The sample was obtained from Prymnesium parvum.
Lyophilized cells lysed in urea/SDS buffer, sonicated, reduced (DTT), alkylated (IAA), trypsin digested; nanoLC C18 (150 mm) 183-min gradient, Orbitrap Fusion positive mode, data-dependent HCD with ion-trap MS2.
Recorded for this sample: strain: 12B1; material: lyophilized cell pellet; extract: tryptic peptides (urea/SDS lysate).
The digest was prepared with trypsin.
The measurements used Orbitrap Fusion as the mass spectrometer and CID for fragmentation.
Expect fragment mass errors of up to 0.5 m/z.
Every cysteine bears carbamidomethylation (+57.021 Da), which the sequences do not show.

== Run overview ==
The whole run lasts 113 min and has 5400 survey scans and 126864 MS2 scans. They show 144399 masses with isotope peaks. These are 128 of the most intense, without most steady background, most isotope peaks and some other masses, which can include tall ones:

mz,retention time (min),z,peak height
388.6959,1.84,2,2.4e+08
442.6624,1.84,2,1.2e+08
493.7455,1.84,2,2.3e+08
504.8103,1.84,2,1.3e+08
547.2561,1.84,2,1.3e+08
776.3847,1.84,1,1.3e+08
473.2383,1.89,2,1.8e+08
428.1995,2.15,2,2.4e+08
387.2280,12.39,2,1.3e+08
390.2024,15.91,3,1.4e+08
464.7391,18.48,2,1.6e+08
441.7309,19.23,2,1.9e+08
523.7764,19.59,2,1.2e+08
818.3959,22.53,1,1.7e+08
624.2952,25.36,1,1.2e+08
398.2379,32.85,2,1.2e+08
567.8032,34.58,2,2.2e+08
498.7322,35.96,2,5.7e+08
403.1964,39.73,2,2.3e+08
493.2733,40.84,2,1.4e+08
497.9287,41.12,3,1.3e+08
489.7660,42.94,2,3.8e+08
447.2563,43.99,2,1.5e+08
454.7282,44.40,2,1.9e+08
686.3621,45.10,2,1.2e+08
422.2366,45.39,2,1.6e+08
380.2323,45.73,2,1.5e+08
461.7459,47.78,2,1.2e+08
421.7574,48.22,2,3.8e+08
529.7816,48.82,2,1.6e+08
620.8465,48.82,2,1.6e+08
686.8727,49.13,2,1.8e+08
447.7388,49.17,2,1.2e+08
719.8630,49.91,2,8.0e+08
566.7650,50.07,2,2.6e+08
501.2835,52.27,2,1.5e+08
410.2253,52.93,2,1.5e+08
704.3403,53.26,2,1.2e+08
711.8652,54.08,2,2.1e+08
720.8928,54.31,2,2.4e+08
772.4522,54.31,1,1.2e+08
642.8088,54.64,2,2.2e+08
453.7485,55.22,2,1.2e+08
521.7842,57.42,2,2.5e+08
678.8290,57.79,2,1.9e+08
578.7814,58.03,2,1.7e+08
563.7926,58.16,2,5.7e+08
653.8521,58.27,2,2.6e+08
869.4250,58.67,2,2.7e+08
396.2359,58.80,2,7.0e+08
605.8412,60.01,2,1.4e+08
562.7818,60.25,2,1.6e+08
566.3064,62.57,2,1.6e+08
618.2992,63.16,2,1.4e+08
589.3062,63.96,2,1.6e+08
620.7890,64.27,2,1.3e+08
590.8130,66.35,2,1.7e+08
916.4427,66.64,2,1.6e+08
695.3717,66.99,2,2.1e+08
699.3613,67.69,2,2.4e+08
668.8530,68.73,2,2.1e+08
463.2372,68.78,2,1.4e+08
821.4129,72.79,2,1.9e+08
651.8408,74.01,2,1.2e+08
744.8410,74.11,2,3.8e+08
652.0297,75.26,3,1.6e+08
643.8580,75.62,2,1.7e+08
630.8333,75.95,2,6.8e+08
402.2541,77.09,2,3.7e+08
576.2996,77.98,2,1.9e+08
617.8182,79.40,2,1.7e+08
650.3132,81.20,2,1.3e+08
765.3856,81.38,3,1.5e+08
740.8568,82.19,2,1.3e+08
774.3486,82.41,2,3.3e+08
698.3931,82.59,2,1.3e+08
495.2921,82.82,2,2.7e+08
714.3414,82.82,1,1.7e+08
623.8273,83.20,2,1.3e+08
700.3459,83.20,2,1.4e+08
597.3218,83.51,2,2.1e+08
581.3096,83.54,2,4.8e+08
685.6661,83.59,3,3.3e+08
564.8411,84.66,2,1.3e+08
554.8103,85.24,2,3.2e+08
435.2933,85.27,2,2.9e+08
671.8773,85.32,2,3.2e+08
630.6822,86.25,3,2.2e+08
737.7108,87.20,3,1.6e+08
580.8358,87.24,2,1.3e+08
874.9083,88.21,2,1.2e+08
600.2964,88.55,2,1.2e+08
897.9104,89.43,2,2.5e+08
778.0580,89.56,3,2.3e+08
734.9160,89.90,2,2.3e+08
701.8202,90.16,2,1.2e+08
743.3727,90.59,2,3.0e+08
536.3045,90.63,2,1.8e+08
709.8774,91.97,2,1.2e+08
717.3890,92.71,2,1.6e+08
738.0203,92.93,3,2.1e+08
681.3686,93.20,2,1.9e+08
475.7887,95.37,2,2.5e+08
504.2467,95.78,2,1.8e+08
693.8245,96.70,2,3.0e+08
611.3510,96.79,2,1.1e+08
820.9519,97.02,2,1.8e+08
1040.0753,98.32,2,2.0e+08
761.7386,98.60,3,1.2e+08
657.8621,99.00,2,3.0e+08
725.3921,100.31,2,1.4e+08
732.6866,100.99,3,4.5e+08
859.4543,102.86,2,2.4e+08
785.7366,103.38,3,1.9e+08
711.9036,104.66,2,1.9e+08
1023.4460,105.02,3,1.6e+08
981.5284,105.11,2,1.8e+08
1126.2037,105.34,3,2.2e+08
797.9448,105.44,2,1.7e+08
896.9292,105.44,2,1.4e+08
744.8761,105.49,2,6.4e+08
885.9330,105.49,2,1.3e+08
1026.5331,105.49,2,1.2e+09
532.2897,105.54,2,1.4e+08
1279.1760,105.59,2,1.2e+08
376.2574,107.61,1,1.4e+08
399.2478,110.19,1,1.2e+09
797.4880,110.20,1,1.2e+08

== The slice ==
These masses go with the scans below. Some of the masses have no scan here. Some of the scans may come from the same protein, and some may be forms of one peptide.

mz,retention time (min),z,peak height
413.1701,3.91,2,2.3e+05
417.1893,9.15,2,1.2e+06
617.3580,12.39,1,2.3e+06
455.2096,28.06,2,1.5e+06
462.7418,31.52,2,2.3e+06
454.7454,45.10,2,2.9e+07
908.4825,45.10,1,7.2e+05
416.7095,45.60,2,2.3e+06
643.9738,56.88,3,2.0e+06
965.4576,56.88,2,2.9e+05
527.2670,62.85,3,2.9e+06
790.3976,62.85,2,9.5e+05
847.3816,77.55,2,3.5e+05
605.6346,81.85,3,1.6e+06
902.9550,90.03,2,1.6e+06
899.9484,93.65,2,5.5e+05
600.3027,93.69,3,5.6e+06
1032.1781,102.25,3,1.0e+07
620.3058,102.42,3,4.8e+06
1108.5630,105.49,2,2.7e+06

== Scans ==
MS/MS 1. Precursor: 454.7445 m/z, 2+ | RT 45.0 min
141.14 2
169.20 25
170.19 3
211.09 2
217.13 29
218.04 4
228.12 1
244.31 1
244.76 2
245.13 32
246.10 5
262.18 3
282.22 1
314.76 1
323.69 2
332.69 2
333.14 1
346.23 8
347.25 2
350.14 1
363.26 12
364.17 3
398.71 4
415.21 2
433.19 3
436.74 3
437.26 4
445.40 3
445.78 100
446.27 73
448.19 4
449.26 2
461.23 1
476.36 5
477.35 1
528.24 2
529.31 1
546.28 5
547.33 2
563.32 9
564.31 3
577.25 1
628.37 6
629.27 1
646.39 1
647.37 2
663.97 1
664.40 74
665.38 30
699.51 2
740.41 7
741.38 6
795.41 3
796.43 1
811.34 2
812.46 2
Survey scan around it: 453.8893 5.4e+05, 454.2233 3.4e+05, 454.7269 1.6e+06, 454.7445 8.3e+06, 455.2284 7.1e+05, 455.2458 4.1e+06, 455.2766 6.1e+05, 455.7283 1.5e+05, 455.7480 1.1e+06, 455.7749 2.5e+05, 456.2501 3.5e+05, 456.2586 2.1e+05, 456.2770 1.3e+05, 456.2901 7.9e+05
Sequences that fit:
1. LMTSLTSR (very strong, 99%)
From: Plectin/eS10 N-terminal domain-containing protein (AB1Y20_018847, A0AB34JRI6)
Annotation:
a2: 217.13
b2: 245.13
y2: 262.18
y6++: 332.69
y3: 363.26
y3 M+1: 364.17
b4-H2O: 415.21
b4: 433.19
precursor-H2O++: 445.78
y4: 476.36
y4 M+1: 477.35
b5-H2O: 528.24
b5-H2O M+1: 529.31
y5: 563.32
y5 M+1: 564.31
y6: 664.40
y6 M+1: 665.38
y7: 795.41
y7 M+1: 796.43

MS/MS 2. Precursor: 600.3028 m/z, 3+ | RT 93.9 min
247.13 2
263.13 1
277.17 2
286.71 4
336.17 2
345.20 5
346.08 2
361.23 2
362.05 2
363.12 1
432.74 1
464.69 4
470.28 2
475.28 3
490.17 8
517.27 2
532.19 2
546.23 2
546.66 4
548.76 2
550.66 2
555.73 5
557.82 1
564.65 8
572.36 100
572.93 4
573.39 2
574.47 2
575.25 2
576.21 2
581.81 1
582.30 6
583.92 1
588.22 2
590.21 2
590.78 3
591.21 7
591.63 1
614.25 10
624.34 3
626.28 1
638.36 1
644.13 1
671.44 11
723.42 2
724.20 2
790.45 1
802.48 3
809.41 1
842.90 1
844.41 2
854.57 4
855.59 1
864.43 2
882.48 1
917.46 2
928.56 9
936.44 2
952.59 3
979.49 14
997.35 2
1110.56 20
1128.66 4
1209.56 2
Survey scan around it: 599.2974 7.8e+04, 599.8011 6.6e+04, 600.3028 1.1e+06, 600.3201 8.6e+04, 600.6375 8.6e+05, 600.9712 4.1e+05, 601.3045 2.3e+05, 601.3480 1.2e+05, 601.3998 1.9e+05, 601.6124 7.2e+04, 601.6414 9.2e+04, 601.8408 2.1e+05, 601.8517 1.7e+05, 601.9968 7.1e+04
Sequences that fit:
1. EYLHLPEDMVPNTLK (strong, 90%)
From: Plectin/eS10 N-terminal domain-containing protein (AB1Y20_018847, A0AB34JRI6)
Annotation:
y5++: 286.71
y4: 475.28
b8-H2O++: 490.17
b9-H2O++: 555.73
y5: 572.36
b10++: 614.25
y6: 671.44
y7: 802.48
b7: 882.48
y8: 917.46
b8-H2O: 979.49
b8: 997.35
b9-H2O: 1110.56
b9: 1128.66
b10-H2O: 1209.56

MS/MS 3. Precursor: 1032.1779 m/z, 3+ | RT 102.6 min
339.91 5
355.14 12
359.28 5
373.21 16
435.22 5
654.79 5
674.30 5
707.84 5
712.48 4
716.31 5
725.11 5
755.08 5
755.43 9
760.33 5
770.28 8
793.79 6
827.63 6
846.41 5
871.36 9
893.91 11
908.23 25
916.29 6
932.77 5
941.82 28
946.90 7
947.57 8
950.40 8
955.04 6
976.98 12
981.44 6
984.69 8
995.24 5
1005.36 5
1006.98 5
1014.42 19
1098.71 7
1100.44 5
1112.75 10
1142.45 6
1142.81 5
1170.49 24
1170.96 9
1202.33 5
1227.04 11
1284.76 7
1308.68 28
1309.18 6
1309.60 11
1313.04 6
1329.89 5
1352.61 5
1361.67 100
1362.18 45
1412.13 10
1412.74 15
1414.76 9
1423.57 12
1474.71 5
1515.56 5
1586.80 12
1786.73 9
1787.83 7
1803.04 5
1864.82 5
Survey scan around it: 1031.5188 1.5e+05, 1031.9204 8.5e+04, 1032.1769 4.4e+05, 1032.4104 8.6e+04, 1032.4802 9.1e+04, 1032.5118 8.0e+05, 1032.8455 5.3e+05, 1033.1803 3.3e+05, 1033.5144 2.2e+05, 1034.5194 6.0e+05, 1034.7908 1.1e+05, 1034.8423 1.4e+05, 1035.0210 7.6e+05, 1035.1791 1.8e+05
Sequences that fit: no peptide assigned

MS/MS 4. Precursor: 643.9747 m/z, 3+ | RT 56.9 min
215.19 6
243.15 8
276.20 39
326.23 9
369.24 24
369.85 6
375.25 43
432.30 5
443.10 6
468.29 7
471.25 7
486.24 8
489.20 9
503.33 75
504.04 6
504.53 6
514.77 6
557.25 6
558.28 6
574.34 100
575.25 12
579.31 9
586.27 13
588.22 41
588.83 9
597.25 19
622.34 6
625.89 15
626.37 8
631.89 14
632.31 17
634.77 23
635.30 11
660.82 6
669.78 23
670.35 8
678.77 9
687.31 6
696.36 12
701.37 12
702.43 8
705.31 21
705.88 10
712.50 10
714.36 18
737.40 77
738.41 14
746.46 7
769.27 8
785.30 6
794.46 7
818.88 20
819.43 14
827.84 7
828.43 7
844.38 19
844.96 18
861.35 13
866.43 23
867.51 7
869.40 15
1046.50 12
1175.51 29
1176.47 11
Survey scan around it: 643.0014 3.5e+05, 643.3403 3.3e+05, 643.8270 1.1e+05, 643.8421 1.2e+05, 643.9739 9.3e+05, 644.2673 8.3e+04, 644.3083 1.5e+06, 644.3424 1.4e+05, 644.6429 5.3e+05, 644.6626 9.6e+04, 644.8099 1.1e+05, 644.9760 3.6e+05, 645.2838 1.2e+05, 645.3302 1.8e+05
Sequences that fit:
1. ELTYKEDGQEYAQVTR (very strong, 99%)
From: Eukaryotic translation initiation factor 4C (AB1Y20_012736, A0AB34IIQ7)
Annotation:
a2: 215.19
b2: 243.15
y2: 276.20
b3-H2O: 326.23
y6++: 369.24
y3: 375.25
y4-NH3: 486.24
b4-H2O: 489.20
y4: 503.33
y5: 574.34
y5 M+1: 575.25
b10-H2O++: 588.22
b10++: 597.25
b5: 635.30
b11-H2O++: 669.78
b11++: 678.77
b12-H2O++: 705.31
y12++: 712.50
b12++: 714.36
y6: 737.40
y6 M+1: 738.41
b6-H2O: 746.46
b14-H2O++: 818.88
b14++: 827.84
y14++: 844.38
b7-H2O: 861.35
y7: 866.43
y7 M+1: 867.51
b15-H2O++: 869.40
b9-H2O: 1046.50
b10-H2O: 1175.51
b10-H2O M+1: 1176.47

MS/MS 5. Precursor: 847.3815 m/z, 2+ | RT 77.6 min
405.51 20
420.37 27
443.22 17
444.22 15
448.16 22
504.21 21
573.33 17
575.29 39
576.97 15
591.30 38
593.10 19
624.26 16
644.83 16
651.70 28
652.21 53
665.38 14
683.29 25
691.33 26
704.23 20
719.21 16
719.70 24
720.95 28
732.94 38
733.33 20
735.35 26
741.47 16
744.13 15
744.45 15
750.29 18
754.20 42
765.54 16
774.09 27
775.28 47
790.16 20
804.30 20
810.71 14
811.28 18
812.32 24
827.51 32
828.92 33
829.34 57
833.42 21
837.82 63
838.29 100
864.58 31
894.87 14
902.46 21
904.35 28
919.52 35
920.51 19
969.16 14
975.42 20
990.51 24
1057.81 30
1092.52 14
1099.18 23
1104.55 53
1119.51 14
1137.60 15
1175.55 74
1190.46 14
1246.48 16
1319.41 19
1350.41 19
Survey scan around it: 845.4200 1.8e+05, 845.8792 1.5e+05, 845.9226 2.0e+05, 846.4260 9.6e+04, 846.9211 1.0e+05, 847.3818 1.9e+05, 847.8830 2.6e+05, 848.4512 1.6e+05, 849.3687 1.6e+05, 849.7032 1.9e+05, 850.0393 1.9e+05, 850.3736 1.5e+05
Sequences that fit:
1. YAAAAAAEAEAEAEAER (very strong, 99%)
From: DUF4200 domain-containing protein (AB1Y20_016644, A0AB34IBZ0)
Annotation:
a5: 420.37
b5: 448.16
y4: 504.21
y5: 575.29
y6: 704.23
b8: 719.21
y7: 775.28
precursor-H2O++: 838.29
y8: 904.35
b10: 919.52
b10 M+1: 920.51
y9: 975.42
b11: 990.51
y10: 1104.55
b12: 1119.51
y11: 1175.55
b13: 1190.46
y12: 1246.48
b14: 1319.41

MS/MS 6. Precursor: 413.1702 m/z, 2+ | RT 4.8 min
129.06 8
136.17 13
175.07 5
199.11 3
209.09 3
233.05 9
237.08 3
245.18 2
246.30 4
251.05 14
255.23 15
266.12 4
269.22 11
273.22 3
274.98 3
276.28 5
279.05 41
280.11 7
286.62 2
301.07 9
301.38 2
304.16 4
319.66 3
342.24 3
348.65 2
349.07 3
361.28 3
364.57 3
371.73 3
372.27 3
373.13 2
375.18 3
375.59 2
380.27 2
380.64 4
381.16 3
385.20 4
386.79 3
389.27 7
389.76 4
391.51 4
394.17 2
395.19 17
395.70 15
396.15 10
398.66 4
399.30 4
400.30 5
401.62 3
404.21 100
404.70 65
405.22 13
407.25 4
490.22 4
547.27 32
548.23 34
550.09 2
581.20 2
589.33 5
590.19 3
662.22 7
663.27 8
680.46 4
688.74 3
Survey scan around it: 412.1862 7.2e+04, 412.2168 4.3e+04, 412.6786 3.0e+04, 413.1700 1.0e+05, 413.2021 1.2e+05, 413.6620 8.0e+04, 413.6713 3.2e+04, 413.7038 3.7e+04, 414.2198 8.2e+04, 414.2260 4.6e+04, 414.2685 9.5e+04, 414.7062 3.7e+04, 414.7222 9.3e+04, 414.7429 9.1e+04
Sequences that fit:
1. YDGDEAR (very strong, 98%)
From: Eukaryotic translation initiation factor 4C (AB1Y20_012736, A0AB34IIQ7)
Annotation:
y1: 175.07
a2: 251.05
b2: 279.05
y3: 375.18
precursor-H2O++: 404.21
y4: 490.22
y5: 547.27
y6: 662.22

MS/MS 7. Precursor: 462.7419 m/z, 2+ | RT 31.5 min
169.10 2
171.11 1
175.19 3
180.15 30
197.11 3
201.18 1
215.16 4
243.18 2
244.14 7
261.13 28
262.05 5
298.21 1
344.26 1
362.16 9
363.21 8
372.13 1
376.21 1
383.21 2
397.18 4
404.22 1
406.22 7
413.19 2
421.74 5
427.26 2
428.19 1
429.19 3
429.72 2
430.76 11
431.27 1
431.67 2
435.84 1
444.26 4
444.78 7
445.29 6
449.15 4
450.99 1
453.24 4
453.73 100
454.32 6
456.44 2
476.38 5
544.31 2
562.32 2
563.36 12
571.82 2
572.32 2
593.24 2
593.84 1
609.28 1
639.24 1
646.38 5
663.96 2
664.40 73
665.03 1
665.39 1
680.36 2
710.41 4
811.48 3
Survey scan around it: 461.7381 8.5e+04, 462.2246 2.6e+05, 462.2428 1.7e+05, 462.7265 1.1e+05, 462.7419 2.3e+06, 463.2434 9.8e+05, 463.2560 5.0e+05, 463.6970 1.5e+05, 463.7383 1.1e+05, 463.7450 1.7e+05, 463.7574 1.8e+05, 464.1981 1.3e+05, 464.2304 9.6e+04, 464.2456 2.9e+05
Against scan 1, this peptide measures about 15.99 Da heavier. Recurring here: that scan's y3, y4, y5 and y6. Shifted by that mass: that scan's b2 to 261.13, b4 to 449.15, y7 to 811.48.
Sequences that fit:
1. LM(ox)TSLTSR (very strong, 99%)
From: Plectin/eS10 N-terminal domain-containing protein (AB1Y20_018847, A0AB34JRI6)
Annotation:
y1: 175.19
b2-H2O: 243.18
b2: 261.13
b3: 362.16
y3: 363.21
y7++: 406.22
b4: 449.15
precursor-H2O++: 453.73
y4: 476.38
y5: 563.36
y6-H2O: 646.38
y6: 664.40
y7: 811.48

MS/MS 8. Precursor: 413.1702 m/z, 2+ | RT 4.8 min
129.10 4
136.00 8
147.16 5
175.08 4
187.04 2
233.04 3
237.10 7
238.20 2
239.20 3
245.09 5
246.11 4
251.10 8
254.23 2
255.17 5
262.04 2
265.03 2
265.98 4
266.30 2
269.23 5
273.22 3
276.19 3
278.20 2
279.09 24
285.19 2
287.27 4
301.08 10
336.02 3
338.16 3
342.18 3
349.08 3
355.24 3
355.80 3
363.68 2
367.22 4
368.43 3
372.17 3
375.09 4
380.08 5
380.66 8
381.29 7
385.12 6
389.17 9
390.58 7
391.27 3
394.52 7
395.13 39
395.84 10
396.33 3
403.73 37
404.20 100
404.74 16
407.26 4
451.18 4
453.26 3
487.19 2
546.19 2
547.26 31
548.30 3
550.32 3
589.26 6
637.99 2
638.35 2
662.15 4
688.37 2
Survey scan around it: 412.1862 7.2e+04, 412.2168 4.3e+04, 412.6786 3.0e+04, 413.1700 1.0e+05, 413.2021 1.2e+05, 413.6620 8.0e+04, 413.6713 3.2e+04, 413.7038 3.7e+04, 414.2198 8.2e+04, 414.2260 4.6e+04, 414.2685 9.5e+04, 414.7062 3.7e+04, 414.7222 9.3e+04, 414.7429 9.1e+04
Same precursor as scan 6 and at about the same time. Recurring here: scan 6's b2, y1, y3 and y5.
Sequences that fit:
1. YDGDEAR (very strong, 98%)
From: Eukaryotic translation initiation factor 4C (AB1Y20_012736, A0AB34IIQ7)
Annotation:
y1: 175.08
a2: 251.10
b2: 279.09
b3: 336.02
y3: 375.09
precursor-H2O++: 404.20
b4: 451.18
y5: 547.26
y5 M+1: 548.30

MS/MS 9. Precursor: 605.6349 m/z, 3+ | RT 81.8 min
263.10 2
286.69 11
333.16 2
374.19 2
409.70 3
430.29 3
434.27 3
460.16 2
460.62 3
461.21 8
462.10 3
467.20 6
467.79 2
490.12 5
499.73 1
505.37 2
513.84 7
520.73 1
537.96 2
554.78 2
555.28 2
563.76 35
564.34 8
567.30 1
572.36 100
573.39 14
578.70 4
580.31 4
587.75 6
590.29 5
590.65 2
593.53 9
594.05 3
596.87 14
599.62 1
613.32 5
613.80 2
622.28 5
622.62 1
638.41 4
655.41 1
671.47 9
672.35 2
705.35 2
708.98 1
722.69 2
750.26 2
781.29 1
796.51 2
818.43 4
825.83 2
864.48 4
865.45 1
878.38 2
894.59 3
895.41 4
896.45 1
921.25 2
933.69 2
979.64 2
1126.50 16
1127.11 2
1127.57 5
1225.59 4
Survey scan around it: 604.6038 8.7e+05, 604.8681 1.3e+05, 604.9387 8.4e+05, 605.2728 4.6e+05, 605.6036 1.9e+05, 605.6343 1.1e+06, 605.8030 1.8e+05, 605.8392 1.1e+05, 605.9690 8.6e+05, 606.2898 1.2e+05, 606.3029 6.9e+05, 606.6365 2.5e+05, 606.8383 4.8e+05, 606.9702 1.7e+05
Against scan 2, the neutral mass is about 16.00 Da heavier. The peaks in common include scan 2's y5, y5++ and y6. Shifted by that mass, divided by the ion's charge: that scan's b10++ to 622.28, y7 to 818.43.
Sequences that fit:
1. EYLHLPEDM(ox)VPNTLK (strong, 90%)
From: Plectin/eS10 N-terminal domain-containing protein (AB1Y20_018847, A0AB34JRI6)
Annotation:
y5++: 286.69
y7++: 409.70
y8++: 467.20
b9-H2O++: 563.76
y5: 572.36
y5 M+1: 573.39
y10++: 580.31
b10-H2O++: 613.32
b10++: 622.28
b5-H2O: 638.41
y6: 671.47
y6 M+1: 672.35
y12++: 705.35
y7: 818.43
b7-H2O: 864.48
b7-H2O M+1: 865.45
b9-H2O: 1126.50
b10-H2O: 1225.59

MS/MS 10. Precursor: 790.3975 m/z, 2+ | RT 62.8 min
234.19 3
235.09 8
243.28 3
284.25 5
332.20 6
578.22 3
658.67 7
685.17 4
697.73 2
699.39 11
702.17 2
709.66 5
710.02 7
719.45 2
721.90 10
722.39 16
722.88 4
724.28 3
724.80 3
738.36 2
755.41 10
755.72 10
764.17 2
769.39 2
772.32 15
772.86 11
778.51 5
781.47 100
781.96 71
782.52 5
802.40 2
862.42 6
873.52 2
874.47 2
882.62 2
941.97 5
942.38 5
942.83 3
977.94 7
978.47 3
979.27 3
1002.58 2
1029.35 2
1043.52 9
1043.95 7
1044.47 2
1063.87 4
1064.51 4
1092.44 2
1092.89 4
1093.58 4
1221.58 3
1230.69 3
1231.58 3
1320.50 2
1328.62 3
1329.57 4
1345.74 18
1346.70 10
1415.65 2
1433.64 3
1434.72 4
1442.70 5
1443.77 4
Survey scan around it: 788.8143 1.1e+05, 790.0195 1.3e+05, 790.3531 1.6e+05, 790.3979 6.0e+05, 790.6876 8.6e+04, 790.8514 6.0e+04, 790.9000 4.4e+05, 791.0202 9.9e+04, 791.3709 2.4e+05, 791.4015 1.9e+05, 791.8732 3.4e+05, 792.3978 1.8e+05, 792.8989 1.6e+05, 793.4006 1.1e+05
Sequences that fit:
1. HPDVEEASNLEVIK (very strong, 99%)
From: Plectin/eS10 N-terminal domain-containing protein (AB1Y20_018847, A0AB34JRI6)
Annotation:
b2: 235.09
y2-NH3: 243.28
b3-H2O: 332.20
b5: 578.22
y13++: 721.90
b7: 778.51
precursor-H2O++: 781.47
y7: 802.40
y8: 873.52
y9: 1002.58
a10: 1064.51
b10: 1092.44
b11: 1221.58
y11: 1230.69
y11 M+1: 1231.58
b12: 1320.50
y12-NH3: 1328.62
y12: 1345.74
y12 M+1: 1346.70
b13-H2O: 1415.65
b13: 1433.64
y13: 1442.70
y13 M+1: 1443.77

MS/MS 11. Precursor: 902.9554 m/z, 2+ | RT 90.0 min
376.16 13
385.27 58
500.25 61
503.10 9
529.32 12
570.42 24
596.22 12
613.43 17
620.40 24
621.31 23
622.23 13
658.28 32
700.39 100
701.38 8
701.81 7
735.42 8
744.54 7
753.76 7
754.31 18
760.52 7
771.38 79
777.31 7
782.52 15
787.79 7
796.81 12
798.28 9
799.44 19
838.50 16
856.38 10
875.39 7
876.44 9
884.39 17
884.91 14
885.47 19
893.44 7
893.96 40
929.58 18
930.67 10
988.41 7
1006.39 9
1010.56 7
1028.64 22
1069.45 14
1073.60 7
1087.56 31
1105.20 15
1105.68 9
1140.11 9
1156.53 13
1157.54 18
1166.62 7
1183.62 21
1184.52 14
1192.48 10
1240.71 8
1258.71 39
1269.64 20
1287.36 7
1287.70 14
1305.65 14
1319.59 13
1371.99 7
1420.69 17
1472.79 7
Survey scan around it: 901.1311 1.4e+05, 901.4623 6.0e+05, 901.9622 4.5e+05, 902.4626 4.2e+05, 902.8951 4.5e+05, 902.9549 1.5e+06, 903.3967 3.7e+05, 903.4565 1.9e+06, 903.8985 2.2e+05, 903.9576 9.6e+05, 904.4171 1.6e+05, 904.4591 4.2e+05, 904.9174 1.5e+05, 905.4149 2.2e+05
Sequences that fit:
1. CATTLTEQTVSLDPLR (very strong, 99%)
From: Uncharacterized protein (AB1Y20_009548, A0AB34K6T9)
Annotation:
y3: 385.27
y4: 500.25
b5-H2O: 529.32
y10-H2O++: 570.42
y5: 613.43
a6: 620.40
y6: 700.39
y6 M+1: 701.38
b7: 777.31
y7-NH3: 782.52
y7: 799.44
precursor-H2O++: 893.96
b9-H2O: 988.41
b9: 1006.39
y9-H2O: 1010.56
y9: 1028.64
b10-H2O: 1087.56
y10: 1157.54
b11: 1192.48
y11: 1258.71
b12-H2O: 1287.70
b12: 1305.65
b13: 1420.69
y13: 1472.79

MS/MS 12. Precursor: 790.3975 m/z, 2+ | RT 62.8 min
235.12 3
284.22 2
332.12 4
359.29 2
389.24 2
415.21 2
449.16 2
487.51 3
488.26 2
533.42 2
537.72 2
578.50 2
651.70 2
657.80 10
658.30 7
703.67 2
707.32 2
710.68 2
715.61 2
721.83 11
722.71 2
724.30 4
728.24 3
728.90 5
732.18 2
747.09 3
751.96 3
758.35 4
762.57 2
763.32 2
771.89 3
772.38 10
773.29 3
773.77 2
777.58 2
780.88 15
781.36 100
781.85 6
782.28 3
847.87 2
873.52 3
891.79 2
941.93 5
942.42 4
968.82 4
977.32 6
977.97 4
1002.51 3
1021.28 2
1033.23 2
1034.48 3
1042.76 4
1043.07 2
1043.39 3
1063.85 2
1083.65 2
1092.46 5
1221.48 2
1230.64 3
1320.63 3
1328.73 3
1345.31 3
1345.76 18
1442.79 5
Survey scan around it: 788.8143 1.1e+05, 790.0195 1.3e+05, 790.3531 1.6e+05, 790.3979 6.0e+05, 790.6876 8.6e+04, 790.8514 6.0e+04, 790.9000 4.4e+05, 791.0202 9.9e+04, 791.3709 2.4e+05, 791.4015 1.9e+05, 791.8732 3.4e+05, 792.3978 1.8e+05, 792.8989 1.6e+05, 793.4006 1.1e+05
The same precursor as scan 10 and at about the same time. Recurring here: scan 10's b11, b12, y8, y9, y11, y12, y13 and y13++.
Sequences that fit:
1. HPDVEEASNLEVIK (very strong, 99%)
From: Plectin/eS10 N-terminal domain-containing protein (AB1Y20_018847, A0AB34JRI6)
Annotation:
b2: 235.12
b3-H2O: 332.12
y3: 359.29
b4: 449.16
b6: 707.32
y13++: 721.83
precursor-H2O++: 781.36
y8: 873.52
y9: 1002.51
b10: 1092.46
b11: 1221.48
y11: 1230.64
b12: 1320.63
y12-NH3: 1328.73
y12: 1345.76
y13: 1442.79

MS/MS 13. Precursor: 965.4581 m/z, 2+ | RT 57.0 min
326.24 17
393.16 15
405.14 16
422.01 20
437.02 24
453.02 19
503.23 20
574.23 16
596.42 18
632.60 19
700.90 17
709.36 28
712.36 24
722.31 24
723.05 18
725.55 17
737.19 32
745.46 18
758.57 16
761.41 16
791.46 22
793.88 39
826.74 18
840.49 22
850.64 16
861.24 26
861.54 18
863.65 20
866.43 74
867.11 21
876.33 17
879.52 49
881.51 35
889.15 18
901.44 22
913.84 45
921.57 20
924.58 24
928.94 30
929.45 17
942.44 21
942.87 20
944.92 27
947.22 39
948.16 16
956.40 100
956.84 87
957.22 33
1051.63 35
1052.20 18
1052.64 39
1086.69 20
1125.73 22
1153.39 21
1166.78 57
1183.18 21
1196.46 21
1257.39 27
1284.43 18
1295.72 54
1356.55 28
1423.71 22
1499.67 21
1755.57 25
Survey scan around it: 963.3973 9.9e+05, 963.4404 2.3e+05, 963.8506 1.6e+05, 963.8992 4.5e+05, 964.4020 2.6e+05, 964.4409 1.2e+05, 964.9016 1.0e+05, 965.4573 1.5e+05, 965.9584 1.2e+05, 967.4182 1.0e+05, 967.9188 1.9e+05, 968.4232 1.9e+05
Same neutral mass as scan 4, in a different charge state and at about the same time. Shared peaks include that scan's y4, y5, y6, y7 and y12++.
Sequences that fit:
1. ELTYKEDGQEYAQVTR (very strong, 99%)
From: Eukaryotic translation initiation factor 4C (AB1Y20_012736, A0AB34IIQ7)
Annotation:
b3-H2O: 326.24
y4: 503.23
y5: 574.23
y12++: 712.36
y6: 737.19
y13++: 793.88
b7-H2O: 861.54
y7: 866.43
b7: 879.52
precursor-H2O++: 956.40
y9: 1051.63
y10: 1166.78
y11: 1295.72
b11: 1356.55
y12: 1423.71

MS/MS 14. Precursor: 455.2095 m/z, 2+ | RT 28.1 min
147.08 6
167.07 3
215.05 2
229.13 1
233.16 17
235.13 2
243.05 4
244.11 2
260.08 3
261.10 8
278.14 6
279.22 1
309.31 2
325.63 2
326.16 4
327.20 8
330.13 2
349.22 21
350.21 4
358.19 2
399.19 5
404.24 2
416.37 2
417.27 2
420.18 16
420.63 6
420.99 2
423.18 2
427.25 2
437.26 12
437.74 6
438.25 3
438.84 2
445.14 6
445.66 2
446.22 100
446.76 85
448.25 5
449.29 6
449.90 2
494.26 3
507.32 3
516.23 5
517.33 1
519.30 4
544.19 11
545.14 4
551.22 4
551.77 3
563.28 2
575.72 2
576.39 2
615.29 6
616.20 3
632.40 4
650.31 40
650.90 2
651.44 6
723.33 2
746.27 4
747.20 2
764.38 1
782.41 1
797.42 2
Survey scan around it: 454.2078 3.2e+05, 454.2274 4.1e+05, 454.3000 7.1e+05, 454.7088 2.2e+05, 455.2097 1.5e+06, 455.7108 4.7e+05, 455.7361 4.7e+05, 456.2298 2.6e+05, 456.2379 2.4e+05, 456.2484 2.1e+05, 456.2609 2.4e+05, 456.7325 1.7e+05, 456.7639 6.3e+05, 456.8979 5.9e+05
Sequences that fit:
1. QMSDVAMK (very strong, 99%)
From: Sugar phosphate transporter domain-containing protein (AB1Y20_015977, A0AB34K2X2)
Annotation:
y1: 147.08
b2-NH3: 243.05
b2: 260.08
y2-NH3: 261.10
y2: 278.14
y3: 349.22
y3 M+1: 350.21
b4-NH3: 445.14
precursor-H2O++: 446.22
y4: 448.25
b5-NH3: 544.19
b5-NH3 M+1: 545.14
b6-NH3: 615.29
y6: 650.31
b7-NH3: 746.27
b7-NH3 M+1: 747.20

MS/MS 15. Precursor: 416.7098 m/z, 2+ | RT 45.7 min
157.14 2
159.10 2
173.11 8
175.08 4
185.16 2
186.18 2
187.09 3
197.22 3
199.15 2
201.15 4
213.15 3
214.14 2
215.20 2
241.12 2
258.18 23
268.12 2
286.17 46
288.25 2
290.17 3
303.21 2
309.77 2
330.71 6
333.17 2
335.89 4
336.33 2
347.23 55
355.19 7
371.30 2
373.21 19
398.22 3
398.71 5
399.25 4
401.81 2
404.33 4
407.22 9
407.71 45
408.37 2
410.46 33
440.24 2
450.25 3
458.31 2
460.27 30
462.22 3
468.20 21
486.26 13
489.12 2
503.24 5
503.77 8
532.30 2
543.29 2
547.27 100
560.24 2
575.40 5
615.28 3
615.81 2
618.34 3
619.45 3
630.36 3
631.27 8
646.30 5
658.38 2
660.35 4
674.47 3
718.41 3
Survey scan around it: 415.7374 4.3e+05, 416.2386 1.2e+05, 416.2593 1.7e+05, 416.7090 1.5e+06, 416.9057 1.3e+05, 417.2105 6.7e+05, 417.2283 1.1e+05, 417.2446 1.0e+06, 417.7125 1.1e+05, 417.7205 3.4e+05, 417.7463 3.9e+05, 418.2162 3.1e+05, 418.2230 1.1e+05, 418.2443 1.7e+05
Sequences that fit:
1. DGLSLGDR (very strong, 99%)
From: Sugar phosphate transporter domain-containing protein (AB1Y20_015977, A0AB34K2X2)
Annotation:
b2: 173.11
y1: 175.08
a3: 258.18
b3: 286.17
y2: 290.17
y3: 347.23
b4-H2O: 355.19
b4: 373.21
precursor-H2O++: 407.71
a5: 458.31
y4: 460.27
b5-H2O: 468.20
b5: 486.26
b6: 543.29
y5: 547.27
a7: 630.36
y6: 660.35

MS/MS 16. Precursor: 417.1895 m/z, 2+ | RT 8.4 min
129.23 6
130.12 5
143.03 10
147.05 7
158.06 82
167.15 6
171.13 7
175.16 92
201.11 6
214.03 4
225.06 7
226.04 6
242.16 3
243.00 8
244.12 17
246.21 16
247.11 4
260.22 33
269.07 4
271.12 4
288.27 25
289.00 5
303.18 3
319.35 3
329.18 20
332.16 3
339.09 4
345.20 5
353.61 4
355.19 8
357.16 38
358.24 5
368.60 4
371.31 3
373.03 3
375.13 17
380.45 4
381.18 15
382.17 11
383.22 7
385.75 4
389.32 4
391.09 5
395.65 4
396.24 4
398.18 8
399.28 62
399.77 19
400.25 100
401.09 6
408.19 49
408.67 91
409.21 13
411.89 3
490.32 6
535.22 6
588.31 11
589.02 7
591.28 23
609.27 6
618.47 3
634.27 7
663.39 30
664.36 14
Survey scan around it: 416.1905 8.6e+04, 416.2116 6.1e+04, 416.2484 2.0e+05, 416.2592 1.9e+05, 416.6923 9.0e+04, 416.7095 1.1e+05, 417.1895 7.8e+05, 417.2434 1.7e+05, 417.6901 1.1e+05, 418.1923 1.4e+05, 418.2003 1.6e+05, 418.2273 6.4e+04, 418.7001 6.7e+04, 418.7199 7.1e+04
Sequences that fit: unknown

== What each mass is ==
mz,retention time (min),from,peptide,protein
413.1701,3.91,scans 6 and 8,YDGDEAR,Eukaryotic translation initiation factor 4C (A0AB34IIQ7)
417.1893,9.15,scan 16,unknown,-
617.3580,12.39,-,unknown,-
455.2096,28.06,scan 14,QMSDVAMK,Sugar phosphate transporter domain-containing protein (A0AB34K2X2)
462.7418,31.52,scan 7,LM(ox)TSLTSR,Plectin/eS10 N-terminal domain-containing protein (A0AB34JRI6)
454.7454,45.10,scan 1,LMTSLTSR,Plectin/eS10 N-terminal domain-containing protein (A0AB34JRI6)
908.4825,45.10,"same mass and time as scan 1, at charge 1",LMTSLTSR,Plectin/eS10 N-terminal domain-containing protein (A0AB34JRI6)
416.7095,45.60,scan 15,DGLSLGDR,Sugar phosphate transporter domain-containing protein (A0AB34K2X2)
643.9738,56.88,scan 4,ELTYKEDGQEYAQVTR,Eukaryotic translation initiation factor 4C (A0AB34IIQ7)
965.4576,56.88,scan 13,ELTYKEDGQEYAQVTR,Eukaryotic translation initiation factor 4C (A0AB34IIQ7)
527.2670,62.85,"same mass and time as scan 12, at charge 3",HPDVEEASNLEVIK,Plectin/eS10 N-terminal domain-containing protein (A0AB34JRI6)
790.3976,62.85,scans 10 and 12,HPDVEEASNLEVIK,Plectin/eS10 N-terminal domain-containing protein (A0AB34JRI6)
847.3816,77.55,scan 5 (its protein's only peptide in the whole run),YAAAAAAEAEAEAEAER,DUF4200 domain-containing protein (A0AB34IBZ0) (rests on one peptide)
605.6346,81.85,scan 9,EYLHLPEDM(ox)VPNTLK,Plectin/eS10 N-terminal domain-containing protein (A0AB34JRI6)
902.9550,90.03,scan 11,CATTLTEQTVSLDPLR,Uncharacterized protein (A0AB34K6T9)
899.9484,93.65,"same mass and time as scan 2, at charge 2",EYLHLPEDMVPNTLK,Plectin/eS10 N-terminal domain-containing protein (A0AB34JRI6)
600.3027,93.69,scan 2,EYLHLPEDMVPNTLK,Plectin/eS10 N-terminal domain-containing protein (A0AB34JRI6)
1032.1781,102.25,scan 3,unknown,-
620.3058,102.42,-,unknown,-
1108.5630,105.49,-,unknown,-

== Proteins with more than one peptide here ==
- Scans 1, 2, 7, 9, 10 and 12: 3 peptides of Plectin/eS10 N-terminal domain-containing protein (AB1Y20_018847, A0AB34JRI6). These scans cover residues 32-53 and 79-93 of its 150 residues.
- Scans 4, 6, 8 and 13: 2 peptides of Eukaryotic translation initiation factor 4C (AB1Y20_012736, A0AB34IIQ7). These scans cover residues 25-40 and 95-101 of its 147 residues.
- Scans 14 and 15: 2 peptides of Sugar phosphate transporter domain-containing protein (AB1Y20_015977, A0AB34K2X2). These scans cover residues 15-30 of its 384 residues.